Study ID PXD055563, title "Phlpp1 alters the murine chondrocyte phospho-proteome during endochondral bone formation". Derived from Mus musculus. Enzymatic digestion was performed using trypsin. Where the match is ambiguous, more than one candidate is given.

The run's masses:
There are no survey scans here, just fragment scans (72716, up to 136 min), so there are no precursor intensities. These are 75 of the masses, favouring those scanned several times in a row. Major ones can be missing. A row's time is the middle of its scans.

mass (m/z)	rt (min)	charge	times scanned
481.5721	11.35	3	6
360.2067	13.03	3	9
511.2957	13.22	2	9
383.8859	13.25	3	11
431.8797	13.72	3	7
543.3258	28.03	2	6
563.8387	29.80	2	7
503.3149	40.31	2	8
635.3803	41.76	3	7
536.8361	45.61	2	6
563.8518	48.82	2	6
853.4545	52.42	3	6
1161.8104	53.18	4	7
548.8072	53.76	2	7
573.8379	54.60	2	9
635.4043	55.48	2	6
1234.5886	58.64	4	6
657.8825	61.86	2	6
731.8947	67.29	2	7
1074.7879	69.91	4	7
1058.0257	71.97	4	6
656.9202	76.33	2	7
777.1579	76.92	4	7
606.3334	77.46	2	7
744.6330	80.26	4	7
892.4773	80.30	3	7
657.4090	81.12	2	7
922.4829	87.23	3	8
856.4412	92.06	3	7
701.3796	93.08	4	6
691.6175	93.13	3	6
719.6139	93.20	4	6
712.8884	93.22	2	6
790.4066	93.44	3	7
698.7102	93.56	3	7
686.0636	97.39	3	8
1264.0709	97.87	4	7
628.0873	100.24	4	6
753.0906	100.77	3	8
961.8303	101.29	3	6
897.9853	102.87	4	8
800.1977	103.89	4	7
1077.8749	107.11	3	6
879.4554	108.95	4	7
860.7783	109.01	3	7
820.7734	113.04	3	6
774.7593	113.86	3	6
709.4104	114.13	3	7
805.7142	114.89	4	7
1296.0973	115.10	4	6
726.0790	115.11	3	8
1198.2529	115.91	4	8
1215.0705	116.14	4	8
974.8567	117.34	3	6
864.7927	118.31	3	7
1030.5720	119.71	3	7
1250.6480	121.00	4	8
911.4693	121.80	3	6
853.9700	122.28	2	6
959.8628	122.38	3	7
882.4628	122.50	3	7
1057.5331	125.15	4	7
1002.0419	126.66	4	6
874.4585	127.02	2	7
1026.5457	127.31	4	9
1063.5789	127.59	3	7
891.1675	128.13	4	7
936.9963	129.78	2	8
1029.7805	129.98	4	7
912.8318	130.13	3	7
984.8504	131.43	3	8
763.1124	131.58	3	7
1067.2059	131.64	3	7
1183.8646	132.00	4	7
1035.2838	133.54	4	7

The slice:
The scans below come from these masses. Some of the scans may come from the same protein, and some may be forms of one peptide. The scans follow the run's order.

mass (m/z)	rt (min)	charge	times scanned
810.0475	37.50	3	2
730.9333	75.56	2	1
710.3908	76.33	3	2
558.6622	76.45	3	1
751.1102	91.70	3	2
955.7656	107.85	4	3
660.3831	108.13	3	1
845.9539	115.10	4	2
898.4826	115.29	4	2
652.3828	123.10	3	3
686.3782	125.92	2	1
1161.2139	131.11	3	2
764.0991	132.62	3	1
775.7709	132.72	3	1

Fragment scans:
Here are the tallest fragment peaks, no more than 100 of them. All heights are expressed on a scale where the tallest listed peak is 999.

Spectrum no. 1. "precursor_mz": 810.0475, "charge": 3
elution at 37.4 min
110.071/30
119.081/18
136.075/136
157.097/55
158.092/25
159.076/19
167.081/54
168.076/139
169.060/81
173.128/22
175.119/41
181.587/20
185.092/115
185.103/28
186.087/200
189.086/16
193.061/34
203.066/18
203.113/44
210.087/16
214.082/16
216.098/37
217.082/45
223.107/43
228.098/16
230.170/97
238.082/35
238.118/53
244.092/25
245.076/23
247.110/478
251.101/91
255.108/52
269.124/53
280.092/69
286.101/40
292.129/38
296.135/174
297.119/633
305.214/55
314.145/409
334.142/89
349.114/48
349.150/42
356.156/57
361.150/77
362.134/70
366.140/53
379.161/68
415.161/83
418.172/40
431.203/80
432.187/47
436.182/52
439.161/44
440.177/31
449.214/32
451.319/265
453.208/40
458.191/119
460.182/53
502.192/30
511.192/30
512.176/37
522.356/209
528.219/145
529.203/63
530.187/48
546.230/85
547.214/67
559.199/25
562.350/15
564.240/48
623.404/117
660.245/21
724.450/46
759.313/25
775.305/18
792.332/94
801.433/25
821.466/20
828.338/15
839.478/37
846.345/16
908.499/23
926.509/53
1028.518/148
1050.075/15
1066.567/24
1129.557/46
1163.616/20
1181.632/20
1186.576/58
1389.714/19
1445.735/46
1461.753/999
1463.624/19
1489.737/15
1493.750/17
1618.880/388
Sequence: VTDEENASSGADAPSASDTTAK(+304.21) (high, 90%)
From: E3 SUMO-protein ligase RanBP2 (Ranbp2, Q9ERU9)
Fragment ions:
ion	m/z
y1	451.319
y2	522.356
y3	623.404
y4	724.450
y5	839.478
y6	926.509
y9	1181.632
b7	759.313
b8	846.345
y5-H2O	821.466
y6-H2O	908.499
y8-H2O	1066.567
y9-H2O	1163.616
b8-H2O	828.338
a2	173.128
cleaved tag	305.214

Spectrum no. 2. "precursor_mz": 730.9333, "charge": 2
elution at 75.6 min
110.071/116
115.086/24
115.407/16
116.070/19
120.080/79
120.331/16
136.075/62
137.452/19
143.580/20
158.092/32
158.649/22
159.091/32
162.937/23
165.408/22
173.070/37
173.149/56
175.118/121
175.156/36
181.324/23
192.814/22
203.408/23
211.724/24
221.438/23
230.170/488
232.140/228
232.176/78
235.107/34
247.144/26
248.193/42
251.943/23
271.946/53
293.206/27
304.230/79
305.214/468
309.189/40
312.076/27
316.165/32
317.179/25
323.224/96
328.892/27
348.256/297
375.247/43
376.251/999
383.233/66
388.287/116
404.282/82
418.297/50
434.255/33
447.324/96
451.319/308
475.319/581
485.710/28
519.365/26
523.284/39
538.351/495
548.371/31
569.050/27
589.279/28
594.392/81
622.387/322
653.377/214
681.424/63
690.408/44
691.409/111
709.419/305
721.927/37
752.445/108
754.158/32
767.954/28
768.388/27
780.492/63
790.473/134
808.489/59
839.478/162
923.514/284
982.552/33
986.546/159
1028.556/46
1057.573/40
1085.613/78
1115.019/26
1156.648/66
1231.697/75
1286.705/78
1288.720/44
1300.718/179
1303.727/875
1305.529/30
Sequence: (+304.21)-AVFSVDSK(+304.21) (very high, 99%)
From: WD repeat-containing protein 75 (Wdr75, Q3U821)
Fragment ions:
ion	m/z
y1	451.319
y2	538.351
y3	653.377
y4	752.445
y5	839.478
y6	986.546
y7	1085.613
b1	376.251
b2	475.319
b3	622.387
b4	709.419
b5	808.489
b6	923.514
b4-H2O	691.409
b5-H2O	790.473
a1	348.256
a2	447.324
a3	594.392
a4	681.424
a5	780.492
precursor-H2O^2	721.927
int. FS	235.107
int. VF	247.144
F immonium	120.080
cleaved tag	305.214

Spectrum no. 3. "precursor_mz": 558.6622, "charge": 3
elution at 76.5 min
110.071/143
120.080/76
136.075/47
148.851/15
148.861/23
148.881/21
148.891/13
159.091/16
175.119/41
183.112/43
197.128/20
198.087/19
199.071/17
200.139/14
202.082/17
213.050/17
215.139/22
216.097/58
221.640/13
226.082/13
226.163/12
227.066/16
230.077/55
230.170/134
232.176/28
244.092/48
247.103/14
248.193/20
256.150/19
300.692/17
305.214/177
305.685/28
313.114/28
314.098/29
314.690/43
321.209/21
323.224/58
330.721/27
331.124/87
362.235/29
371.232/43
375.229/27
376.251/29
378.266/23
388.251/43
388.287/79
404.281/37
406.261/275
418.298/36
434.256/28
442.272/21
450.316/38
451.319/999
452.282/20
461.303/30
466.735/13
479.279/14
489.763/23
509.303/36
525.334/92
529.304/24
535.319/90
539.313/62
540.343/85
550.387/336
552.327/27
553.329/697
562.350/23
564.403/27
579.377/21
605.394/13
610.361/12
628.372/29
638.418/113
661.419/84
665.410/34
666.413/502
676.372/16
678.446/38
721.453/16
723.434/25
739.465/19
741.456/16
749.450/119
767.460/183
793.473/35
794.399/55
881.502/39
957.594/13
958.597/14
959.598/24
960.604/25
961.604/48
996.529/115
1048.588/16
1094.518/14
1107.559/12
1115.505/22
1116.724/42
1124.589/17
Sequence: (+304.21)-TFLTNDQVK(+304.21) (very high, 99%)
From: E3 SUMO-protein ligase RanBP2 (Ranbp2, Q9ERU9)
Fragment ions:
ion	m/z
y1	451.319
y1^2	226.163
y2	550.387
y3	678.446
y4	793.473
b1	406.261
b2	553.329
b3	666.413
b4	767.460
b5	881.502
b6	996.529
b7	1124.589
y3-NH3	661.419
y7-H2O^2	552.327
b2-H2O	535.319
b4-H2O	749.450
b7-NH3	1107.559
a1	378.266
a2	525.334
a3	638.418
a4	739.465
int. LT-H2O	197.128
int. TN-H2O	198.087
int. ND-CO	202.082
int. LT	215.139
int. TN	216.097
int. ND	230.077
int. DQ	244.092
int. TND-H2O	313.114
int. TND	331.124
F immonium	120.080
cleaved tag	305.214

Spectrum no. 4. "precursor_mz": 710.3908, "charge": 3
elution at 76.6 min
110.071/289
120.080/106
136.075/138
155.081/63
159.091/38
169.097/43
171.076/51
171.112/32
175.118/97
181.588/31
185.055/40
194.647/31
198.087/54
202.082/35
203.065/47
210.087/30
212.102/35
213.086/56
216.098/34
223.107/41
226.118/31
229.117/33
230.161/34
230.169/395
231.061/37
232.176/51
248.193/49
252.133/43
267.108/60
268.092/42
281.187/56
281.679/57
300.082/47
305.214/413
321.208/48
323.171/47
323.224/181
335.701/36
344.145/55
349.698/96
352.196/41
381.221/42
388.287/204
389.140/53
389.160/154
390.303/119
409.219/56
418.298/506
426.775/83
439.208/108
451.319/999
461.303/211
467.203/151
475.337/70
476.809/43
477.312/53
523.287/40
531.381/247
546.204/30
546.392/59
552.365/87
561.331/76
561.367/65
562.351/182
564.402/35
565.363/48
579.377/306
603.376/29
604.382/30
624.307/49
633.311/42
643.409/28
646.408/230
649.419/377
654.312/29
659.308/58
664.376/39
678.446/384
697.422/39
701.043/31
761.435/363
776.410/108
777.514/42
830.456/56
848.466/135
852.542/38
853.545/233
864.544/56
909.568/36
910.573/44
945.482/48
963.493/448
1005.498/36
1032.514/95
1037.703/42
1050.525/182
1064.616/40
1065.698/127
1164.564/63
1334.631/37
Sequence: (+304.21)-ILDDSDSNTSVVQK(+304.21) (very high, 99%)
From: E3 SUMO-protein ligase RanBP2 (Ranbp2, Q9ERU9)
Fragment ions:
ion	m/z
y1	451.319
y2	579.377
y3	678.446
y4	777.514
y5	864.544
b1	418.298
b2	531.381
b3	646.408
b4	761.435
b5	848.466
b6	963.493
b7	1050.525
b8	1164.564
y2-H2O	561.367
y2-NH3	562.351
y2-NH3^2	281.679
b5-H2O	830.456
b6-H2O	945.482
b7-H2O	1032.514
b10-H2O	1334.631
a1	390.303
int. DS-H2O	185.055
int. NT-H2O	198.087
int. SN	202.082
int. DS	203.065
int. NT	216.098
int. LD	229.117
int. DD	231.061
int. LDD	344.145
cleaved tag	305.214

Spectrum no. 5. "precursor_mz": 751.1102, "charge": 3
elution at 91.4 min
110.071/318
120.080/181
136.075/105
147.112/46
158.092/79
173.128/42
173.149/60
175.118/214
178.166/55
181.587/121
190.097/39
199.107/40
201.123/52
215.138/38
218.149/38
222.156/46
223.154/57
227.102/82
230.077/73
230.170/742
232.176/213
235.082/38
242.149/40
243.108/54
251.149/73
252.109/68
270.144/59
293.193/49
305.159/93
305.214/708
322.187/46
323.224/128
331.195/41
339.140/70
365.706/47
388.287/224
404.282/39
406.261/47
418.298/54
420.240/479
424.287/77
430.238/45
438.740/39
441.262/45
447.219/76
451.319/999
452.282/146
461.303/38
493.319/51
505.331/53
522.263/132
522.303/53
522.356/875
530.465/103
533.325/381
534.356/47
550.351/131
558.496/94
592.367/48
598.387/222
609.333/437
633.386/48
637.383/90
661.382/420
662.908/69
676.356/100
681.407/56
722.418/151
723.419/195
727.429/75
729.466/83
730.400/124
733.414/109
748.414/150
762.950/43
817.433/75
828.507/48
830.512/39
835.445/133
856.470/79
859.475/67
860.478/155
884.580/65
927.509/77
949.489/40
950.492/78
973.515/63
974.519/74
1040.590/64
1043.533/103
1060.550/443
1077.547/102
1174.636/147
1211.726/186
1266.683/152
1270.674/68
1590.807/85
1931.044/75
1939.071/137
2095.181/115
Sequence: (+304.21)-FK(+304.21)TPELAEEFK(+304.21) (very high, 99%)
From: E3 SUMO-protein ligase RanBP2 (Ranbp2, Q9ERU9)
Fragment ions:
ion	m/z
y1	451.319
y2	598.387
y3	727.429
y4	856.470
y5	927.509
y6	1040.590
y8	1266.683
b1	452.282
b2	884.580
b3^2	493.319
b5	1211.726
b6^2	662.908
b8^2	762.950
a1	424.287
F immonium	120.080
cleaved tag	305.214
Likely also present: (+304.21)-DLQSSNQLSNHISSLFR (3+), giving y1 175.118, y2 322.187, y4 522.303, b2 533.325, y5 609.333, b3 661.382, y6 722.418, b4 748.414, b5 835.445, y7 859.475, b6 949.489, y8 973.515, y9 1060.550, b7 1077.547

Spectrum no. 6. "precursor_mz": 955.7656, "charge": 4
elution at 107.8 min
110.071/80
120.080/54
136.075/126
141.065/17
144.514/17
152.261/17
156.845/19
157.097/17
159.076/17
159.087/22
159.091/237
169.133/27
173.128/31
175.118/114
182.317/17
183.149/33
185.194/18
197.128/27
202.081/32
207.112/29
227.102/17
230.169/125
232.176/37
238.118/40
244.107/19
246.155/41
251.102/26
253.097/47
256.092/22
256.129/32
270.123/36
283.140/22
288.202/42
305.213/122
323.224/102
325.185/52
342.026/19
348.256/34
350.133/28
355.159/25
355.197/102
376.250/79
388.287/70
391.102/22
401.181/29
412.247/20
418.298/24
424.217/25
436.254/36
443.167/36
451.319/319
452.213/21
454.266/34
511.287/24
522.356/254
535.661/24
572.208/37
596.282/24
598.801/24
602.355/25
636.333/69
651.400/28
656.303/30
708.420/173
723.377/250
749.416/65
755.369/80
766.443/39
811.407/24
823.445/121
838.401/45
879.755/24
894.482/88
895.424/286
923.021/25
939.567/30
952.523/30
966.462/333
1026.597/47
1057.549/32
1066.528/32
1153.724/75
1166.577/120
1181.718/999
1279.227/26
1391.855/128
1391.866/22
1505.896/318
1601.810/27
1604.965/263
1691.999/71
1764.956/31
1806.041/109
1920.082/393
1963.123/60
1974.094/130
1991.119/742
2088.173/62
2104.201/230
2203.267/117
Sequence: (+304.21)-AMELK(+304.21)PLNVSNNALVWTASDYADGEAK(+304.21) (very high, 99%)
From: E3 SUMO-protein ligase RanBP2 (Ranbp2, Q9ERU9)
Fragment ions:
ion	m/z
y1	451.319
y2	522.356
y3	651.400
y4	708.420
y5	823.445
y6	894.482
y7	1057.549
b1	376.250
b3	636.333
b4	749.416
b5	1181.718
b7	1391.855
b8	1505.896
b9	1604.965
b10	1691.999
b11	1806.041
b12	1920.082
b13	1991.119
b14	2104.201
b15	2203.267
b13-NH3	1974.094
a1	348.256
a5	1153.724
a13	1963.123
int. AS-H2O	141.065
int. AS	159.076
int. SN	202.081
int. PLN	325.185
int. DYA	350.133
int. PLNVS	511.287
Y immonium	136.075
W immonium	159.091
cleaved tag	305.213

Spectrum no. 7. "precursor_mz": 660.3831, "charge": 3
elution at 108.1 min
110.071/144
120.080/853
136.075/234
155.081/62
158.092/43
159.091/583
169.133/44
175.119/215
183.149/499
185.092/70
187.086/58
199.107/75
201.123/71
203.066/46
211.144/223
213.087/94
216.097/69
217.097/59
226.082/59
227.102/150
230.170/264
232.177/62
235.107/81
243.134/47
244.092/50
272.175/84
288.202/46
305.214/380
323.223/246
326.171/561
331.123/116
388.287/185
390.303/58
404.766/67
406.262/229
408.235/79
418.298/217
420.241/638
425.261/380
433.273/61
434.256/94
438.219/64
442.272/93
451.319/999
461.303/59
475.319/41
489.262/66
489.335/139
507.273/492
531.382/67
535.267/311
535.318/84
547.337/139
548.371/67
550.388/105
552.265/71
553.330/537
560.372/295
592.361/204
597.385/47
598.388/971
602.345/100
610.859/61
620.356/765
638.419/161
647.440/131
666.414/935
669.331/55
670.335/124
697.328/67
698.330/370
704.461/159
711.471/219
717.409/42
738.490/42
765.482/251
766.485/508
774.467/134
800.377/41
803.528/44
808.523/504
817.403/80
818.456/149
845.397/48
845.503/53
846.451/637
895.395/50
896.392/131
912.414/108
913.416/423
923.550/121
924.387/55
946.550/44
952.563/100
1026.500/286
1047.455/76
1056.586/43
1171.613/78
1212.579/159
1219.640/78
Sequence: (+304.21)-N(+0.98)SIPEPIDPLFK(+304.21) (very high, 99%)
From: E3 SUMO-protein ligase RanBP2 (Ranbp2, Q9ERU9)
Fragment ions:
ion	m/z
y1	451.319
y2	598.388
y3	711.471
y4	808.523
y4^2	404.766
y5	923.550
b1	420.241
b2	507.273
b3	620.356
b4	717.409
b5	846.451
b7	1056.586
b8	1171.613
b2-H2O	489.262
b3-H2O	602.345
a3	592.361
a5	818.456
int. PID	326.171
int. PEPID	552.265
F immonium	120.080
cleaved tag	305.214

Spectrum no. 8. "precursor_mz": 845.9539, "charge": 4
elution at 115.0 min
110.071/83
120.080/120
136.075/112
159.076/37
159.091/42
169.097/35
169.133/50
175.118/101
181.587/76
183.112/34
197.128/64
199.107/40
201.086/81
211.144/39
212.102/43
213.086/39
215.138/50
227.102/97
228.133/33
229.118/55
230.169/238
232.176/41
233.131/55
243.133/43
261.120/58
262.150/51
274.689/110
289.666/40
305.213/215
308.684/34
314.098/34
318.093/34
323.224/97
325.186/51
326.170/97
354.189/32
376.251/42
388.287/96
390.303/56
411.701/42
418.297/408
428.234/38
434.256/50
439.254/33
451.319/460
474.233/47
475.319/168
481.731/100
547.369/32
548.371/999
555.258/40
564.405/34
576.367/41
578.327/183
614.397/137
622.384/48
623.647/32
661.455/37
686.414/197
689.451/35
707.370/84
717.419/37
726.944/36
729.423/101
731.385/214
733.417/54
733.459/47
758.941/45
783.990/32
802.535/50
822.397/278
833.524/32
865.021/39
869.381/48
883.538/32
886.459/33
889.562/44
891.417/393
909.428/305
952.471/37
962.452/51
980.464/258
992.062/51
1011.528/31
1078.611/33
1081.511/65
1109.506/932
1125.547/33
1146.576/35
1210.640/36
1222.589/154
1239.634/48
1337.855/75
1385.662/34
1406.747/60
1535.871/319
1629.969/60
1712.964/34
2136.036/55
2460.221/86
Sequence: (+304.21)-IC(+57.02)EDSAEILDSDVLDRPLNIM(+15.99)IPK(+304.21) (very high, 99%)
From: Transportin-1 (Tnpo1, Q8BFY9)
Fragment ions:
ion	m/z
y1	451.319
y2	548.371
y2^2	274.689
y3	661.455
y10^2	758.941
y11	1629.969
y12^2	865.021
b1	418.297
b2	578.327
b3	707.370
b4	822.397
b5	909.428
b6	980.464
b7	1109.506
b8	1222.589
b16	2136.036
b19	2460.221
y9-CH4SO	1337.855
y10-CH4SO^2	726.944
b5-H2O	891.417
b6-H2O	962.452
a1	390.303
a6	952.471
a7	1081.511
int. SA	159.076
int. AE	201.086
int. PL	211.144
int. EI-CO	215.138
int. LN	228.133
int. LD	229.118
int. EI	243.133
int. DSD	318.093
int. PLN	325.186
cleaved tag	305.213

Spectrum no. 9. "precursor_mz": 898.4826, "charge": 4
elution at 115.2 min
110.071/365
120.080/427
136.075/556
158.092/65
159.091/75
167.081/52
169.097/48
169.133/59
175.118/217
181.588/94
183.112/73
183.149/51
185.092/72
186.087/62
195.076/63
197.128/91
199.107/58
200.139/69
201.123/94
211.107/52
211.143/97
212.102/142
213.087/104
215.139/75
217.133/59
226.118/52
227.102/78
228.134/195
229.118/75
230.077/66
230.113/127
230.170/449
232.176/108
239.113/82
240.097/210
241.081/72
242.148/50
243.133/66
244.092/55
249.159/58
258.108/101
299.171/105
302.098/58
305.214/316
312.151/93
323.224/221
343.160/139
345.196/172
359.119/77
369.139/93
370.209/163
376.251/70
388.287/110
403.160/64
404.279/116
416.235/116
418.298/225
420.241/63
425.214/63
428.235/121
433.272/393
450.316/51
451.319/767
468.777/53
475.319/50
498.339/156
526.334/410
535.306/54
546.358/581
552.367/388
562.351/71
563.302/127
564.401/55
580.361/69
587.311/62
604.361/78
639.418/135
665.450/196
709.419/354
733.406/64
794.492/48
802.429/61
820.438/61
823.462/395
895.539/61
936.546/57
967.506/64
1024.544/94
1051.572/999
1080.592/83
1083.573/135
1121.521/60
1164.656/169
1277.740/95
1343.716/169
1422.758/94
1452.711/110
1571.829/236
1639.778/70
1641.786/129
Sequence: (+304.21)-QLYNLDIIQQEYINDEGLTQTELTK(+304.21) (very high, 99%)
From: WD repeat-containing protein 75 (Wdr75, Q3U821)
Fragment ions:
ion	m/z
y1	451.319
y2	552.367
y3	665.450
y4	794.492
y5	895.539
b1	433.272
b2	546.358
b3	709.419
b4	823.462
b5	936.546
b6	1051.572
b7	1164.656
b8	1277.740
int. DEG	302.098
int. NLD	343.160
int. NDE	359.119
int. IQQ	370.209
Y immonium	136.075
cleaved tag	305.214

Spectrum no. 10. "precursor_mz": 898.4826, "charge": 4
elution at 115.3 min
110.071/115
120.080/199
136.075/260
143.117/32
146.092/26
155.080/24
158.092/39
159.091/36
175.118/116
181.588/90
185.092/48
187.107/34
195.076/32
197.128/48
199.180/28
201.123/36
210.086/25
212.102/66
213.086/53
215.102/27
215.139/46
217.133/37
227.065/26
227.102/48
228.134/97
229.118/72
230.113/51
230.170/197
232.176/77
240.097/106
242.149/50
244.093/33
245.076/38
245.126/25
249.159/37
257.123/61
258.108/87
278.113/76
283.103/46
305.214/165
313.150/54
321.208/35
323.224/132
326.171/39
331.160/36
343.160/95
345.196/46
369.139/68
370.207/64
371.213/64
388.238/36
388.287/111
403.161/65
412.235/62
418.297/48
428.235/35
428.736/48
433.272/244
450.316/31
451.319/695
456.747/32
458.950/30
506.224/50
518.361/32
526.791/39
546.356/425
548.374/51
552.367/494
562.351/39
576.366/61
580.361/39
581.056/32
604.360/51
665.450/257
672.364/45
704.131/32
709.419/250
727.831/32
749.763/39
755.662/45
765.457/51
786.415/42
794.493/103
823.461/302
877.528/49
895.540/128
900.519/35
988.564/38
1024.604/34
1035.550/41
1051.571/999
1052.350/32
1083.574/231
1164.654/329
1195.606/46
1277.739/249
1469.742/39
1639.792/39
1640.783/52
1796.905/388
Same precursor as scan 9 and at about the same time. Shared peaks include that scan's b6, b7, b8, y1, y2, y3, y4 and y5.
Sequence: (+304.21)-QLYNLDIIQQEYINDEGLTQTELTK(+304.21) (very high, 99%)
From: WD repeat-containing protein 75 (Wdr75, Q3U821)
Fragment ions:
ion	m/z
y1	451.319
y2	552.367
y3	665.450
y4	794.493
y5	895.540
b1	433.272
b2	546.356
b3	709.419
b4	823.461
b6	1051.571
b7	1164.654
b8	1277.739
y5-H2O	877.528
a2	518.361
int. LT-H2O	197.128
int. LD-CO	201.123
int. TQ-H2O	212.102
int. LT	215.139
int. DE-H2O	227.065
int. NL	228.134
int. LD	229.118
int. TQ	230.113
int. QE-H2O	240.097
int. IQ	242.149
int. DE	245.076
int. QQ	257.123
int. QE	258.108
int. YN	278.113
int. TQT-H2O	313.150
int. TQT	331.160
int. NLD	343.160
int. IQQ	370.207
int. YNLD	506.224
Y immonium	136.075
cleaved tag	305.214

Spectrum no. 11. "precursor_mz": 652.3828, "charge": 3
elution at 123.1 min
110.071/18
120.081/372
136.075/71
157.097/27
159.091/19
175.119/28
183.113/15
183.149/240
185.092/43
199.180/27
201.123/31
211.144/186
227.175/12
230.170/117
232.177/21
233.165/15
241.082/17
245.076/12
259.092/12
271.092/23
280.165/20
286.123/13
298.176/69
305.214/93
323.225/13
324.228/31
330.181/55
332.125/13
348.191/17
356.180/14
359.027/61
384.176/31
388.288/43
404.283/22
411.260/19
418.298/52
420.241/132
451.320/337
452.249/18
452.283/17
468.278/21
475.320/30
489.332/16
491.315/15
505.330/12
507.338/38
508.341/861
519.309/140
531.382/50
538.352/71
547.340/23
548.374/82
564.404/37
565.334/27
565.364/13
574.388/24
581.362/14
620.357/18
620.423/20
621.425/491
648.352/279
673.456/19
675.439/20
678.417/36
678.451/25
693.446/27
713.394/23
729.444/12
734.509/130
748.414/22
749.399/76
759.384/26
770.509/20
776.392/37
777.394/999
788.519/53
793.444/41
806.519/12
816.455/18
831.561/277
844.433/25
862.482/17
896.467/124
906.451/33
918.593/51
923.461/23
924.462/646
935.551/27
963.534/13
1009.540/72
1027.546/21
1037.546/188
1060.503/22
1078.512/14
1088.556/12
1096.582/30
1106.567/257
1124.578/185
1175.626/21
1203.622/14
Sequence: (+304.21)-DVEEFLSPLLGK(+304.21) (very high, 99%)
From: Large ribosomal subunit protein mL49 (Mrpl49, Q9CQ40)
Fragment ions:
ion	m/z
y1	451.320
y2	508.341
y3	621.425
y4	734.509
y5	831.561
y6	918.593
b1	420.241
b2	519.309
b3	648.352
b4	777.394
b5	924.462
b6	1037.546
b7	1124.578
y7-H2O^2	507.338
y8-NH3^2	581.362
b4-H2O	759.384
b5-H2O	906.451
b7-H2O	1106.567
b8-H2O	1203.622
a2	491.315
a3	620.357
a4	749.399
a5	896.467
a7	1096.582
int. SP-CO	157.097
int. LS-H2O	183.113
int. PL-CO	183.149
int. SP	185.092
int. LL-CO	199.180
int. LS	201.123
int. PL	211.144
int. LL	227.175
int. EE-H2O	241.082
int. EE	259.092
int. LSP-H2O	280.165
int. LSP	298.176
int. PLL	324.228
int. FLS-H2O	330.181
int. FLS	348.191
int. LSPL	411.260
F immonium	120.081
cleaved tag	305.214

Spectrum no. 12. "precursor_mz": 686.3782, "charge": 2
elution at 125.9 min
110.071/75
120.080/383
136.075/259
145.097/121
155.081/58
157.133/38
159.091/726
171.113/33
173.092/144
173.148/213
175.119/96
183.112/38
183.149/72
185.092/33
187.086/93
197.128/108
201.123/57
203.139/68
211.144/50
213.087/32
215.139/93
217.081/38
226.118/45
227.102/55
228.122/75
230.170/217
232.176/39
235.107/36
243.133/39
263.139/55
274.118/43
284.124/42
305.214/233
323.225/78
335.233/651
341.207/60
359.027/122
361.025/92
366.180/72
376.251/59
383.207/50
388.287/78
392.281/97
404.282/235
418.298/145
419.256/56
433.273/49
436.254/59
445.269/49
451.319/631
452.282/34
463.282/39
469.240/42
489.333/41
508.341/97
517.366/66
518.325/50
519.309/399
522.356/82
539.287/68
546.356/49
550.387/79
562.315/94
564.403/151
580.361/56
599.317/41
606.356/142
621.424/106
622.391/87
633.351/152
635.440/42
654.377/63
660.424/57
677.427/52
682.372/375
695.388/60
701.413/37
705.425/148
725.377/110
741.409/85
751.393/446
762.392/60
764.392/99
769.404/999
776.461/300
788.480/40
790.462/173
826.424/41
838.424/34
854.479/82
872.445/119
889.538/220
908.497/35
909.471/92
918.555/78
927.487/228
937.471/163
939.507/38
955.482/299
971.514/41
Sequence: (+304.21)-VDYSWLTAL (high, 95%)
From: WD repeat-containing protein 75 (Wdr75, Q3U821)
Fragment ions:
ion	m/z
y2	203.139
b1	404.282
b2	519.309
b3	682.372
b4	769.404
b5	955.482
b4-H2O	751.393
b5-H2O	937.471
a3	654.377
a4	741.409
a5	927.487
Y immonium	136.075
W immonium	159.091
cleaved tag	305.214

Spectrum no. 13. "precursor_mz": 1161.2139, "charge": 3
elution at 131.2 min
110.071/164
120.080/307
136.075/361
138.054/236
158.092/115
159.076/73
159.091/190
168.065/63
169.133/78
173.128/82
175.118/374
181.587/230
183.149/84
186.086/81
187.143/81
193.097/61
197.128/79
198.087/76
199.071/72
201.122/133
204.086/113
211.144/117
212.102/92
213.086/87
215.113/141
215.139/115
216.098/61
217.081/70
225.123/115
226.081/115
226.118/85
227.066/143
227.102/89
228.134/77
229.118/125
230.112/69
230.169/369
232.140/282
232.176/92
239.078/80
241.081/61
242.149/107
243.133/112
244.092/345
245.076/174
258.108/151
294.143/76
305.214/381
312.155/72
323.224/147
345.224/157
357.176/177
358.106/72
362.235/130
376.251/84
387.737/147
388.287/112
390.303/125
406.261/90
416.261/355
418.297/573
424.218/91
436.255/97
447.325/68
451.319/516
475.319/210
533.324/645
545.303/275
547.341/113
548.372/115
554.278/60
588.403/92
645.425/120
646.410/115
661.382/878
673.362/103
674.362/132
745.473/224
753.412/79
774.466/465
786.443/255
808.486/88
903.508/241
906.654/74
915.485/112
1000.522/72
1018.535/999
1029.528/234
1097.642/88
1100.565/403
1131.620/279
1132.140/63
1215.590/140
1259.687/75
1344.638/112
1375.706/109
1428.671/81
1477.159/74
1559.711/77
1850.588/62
Sequence: (+304.21)-IDQIEDLQDQLEDM(+15.99)MEDANEIQEALGR (low, 50%); (+304.21)-IDQIEDLQDQLEDMM(+15.99)EDANEIQEALGR (low, 45%)
From: Charged multivesicular body protein 5 (Chmp5, Q9D7S9)
Fragment ions, assuming the first:
ion	m/z
y1	175.118
y2	232.140
y3	345.224
y4	416.261
y5	545.303
y6	673.362
y7	786.443
y8	915.485
y9	1029.528
y10	1100.565
y11	1215.590
y12	1344.638
b1	418.297
b2	533.324
b3	661.382
b4	774.466
b5	903.508
b6	1018.535
b7	1131.620
b8	1259.687
y1-NH3	158.092
y2-NH3	215.113
b6-H2O	1000.522
a1	390.303
int. AN	186.086
int. DL-CO	201.122
int. IE-CO	215.139
int. DQ-CO	216.098
int. ED-CO	217.081
int. IE-H2O	225.123
int. ED-H2O	227.066
int. DL	229.118
int. QE-CO	230.112
int. QI	242.149
int. IE	243.133
int. DQ	244.092
int. ED	245.076
int. QE	258.108
int. DQI	357.176
cleaved tag	305.214

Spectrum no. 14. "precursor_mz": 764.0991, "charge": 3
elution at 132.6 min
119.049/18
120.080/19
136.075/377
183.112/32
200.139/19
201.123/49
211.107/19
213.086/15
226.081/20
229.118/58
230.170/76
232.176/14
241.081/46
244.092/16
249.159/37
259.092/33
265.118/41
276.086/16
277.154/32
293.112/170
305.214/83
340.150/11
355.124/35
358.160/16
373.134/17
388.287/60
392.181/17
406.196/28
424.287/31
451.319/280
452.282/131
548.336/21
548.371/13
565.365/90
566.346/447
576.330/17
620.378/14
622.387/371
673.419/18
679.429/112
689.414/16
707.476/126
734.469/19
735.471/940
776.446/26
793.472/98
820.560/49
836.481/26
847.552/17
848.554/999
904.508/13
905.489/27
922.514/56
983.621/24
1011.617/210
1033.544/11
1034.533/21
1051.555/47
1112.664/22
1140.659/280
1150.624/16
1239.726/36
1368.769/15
Sequence: (+304.21)-FLGLLYEVEENIDK(+304.21) (very high, 99%)
From: E3 SUMO-protein ligase RanBP2 (Ranbp2, Q9ERU9)
Fragment ions:
ion	m/z
y1	451.319
y2	566.346
y3	679.429
y4	793.472
y5	922.514
y6	1051.555
y7	1150.624
b1	452.282
b2	565.365
b3	622.387
b4	735.471
b5	848.554
b6	1011.617
b7	1140.659
b8	1239.726
b9	1368.769
y2-H2O	548.336
y4-NH3	776.446
y5-H2O	904.508
y5-NH3	905.489
y6-H2O	1033.544
y6-NH3	1034.533
a1	424.287
a4	707.476
a5	820.560
a6	983.621
a7	1112.664
int. EV-CO	201.123
int. EV-H2O	211.107
int. EN-H2O	226.081
int. EV	229.118
int. EE-H2O	241.081
int. EN	244.092
int. LY-CO	249.159
int. EE	259.092
int. YE-CO	265.118
int. LY	277.154
int. YE	293.112
int. EVE-H2O	340.150
int. EEN-H2O	355.124
int. EVE	358.160
int. EEN	373.134
int. YEV	392.181
int. LYE	406.196
F immonium	120.080
Y immonium	136.075
cleaved tag	305.214

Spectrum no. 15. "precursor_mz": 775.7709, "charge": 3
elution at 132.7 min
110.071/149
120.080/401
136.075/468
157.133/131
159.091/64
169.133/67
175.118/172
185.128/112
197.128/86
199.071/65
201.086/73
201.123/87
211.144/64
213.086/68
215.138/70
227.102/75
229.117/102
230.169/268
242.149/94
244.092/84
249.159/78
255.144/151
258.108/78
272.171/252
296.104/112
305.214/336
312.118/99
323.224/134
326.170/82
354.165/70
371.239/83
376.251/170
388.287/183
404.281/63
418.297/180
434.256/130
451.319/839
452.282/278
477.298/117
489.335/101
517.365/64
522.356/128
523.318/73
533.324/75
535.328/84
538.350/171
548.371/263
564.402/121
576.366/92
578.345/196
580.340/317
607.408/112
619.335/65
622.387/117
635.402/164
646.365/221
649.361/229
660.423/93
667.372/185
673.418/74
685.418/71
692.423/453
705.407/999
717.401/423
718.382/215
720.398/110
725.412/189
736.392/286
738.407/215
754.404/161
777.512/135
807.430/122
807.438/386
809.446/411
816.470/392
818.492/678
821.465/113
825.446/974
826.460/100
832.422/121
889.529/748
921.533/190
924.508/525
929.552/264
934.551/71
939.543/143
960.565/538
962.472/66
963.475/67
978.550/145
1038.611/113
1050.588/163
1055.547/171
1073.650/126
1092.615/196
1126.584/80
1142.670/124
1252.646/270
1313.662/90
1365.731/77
Sequence: (+304.21)-ALSELAALC(+57.02)YLVAFQVPR (very high, 99%)
From: E3 SUMO-protein ligase RanBP2 (Ranbp2, Q9ERU9)
Fragment ions:
ion	m/z
y1	175.118
y2	272.171
y3	371.239
y5	646.365
y6	717.401
y7	816.470
y8	929.552
y9	1092.615
y10	1252.646
y11	1365.731
y13^2	754.404
b1	376.251
b2	489.335
b3	576.366
b4	705.407
b5	818.492
b6	889.529
b7	960.565
b8	1073.650
y2-NH3	255.144
a3	548.371
F immonium	120.080
Y immonium	136.075
cleaved tag	305.214

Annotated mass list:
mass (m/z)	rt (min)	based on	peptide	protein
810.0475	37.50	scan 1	VTDEENASSGADAPSASDTTAK(+304.21)	Ranbp2
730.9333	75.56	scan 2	(+304.21)-AVFSVDSK(+304.21)	Wdr75
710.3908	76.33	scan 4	(+304.21)-ILDDSDSNTSVVQK(+304.21)	Ranbp2
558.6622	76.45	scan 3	(+304.21)-TFLTNDQVK(+304.21)	Ranbp2
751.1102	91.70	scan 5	(+304.21)-FK(+304.21)TPELAEEFK(+304.21)	Ranbp2
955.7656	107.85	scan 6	(+304.21)-AMELK(+304.21)PLNVSNNALVWTASDYADGEAK(+304.21)	Ranbp2
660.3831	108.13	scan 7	(+304.21)-N(+0.98)SIPEPIDPLFK(+304.21)	Ranbp2
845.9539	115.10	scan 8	(+304.21)-IC(+57.02)EDSAEILDSDVLDRPLNIM(+15.99)IPK(+304.21)	Tnpo1
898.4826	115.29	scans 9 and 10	(+304.21)-QLYNLDIIQQEYINDEGLTQTELTK(+304.21)	Wdr75
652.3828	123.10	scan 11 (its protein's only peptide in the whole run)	(+304.21)-DVEEFLSPLLGK(+304.21)	Mrpl49 (rests on one peptide)
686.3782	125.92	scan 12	(+304.21)-VDYSWLTAL	Wdr75
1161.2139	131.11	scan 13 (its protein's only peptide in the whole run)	(+304.21)-IDQIEDLQDQLEDM(+15.99)MEDANEIQEALGR (site uncertain)	Chmp5 (rests on one peptide)
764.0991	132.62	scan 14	(+304.21)-FLGLLYEVEENIDK(+304.21)	Ranbp2
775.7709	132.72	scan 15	(+304.21)-ALSELAALC(+57.02)YLVAFQVPR	Ranbp2

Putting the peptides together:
- Scans 1, 3, 4, 5, 6, 7, 14 and 15: 8 peptides of E3 SUMO-protein ligase RanBP2 (Ranbp2, Q9ERU9). These scans cover residues 65-78, 311-328, 620-631, 721-734, 1963-1973, 2019-2049 and 2819-2845 of its 3053 residues.
- Scans 2, 9, 10 and 12: 3 peptides of WD repeat-containing protein 75 (Wdr75, Q3U821). These scans cover residues 21-28, 367-391 and 822-830 of its 830 residues.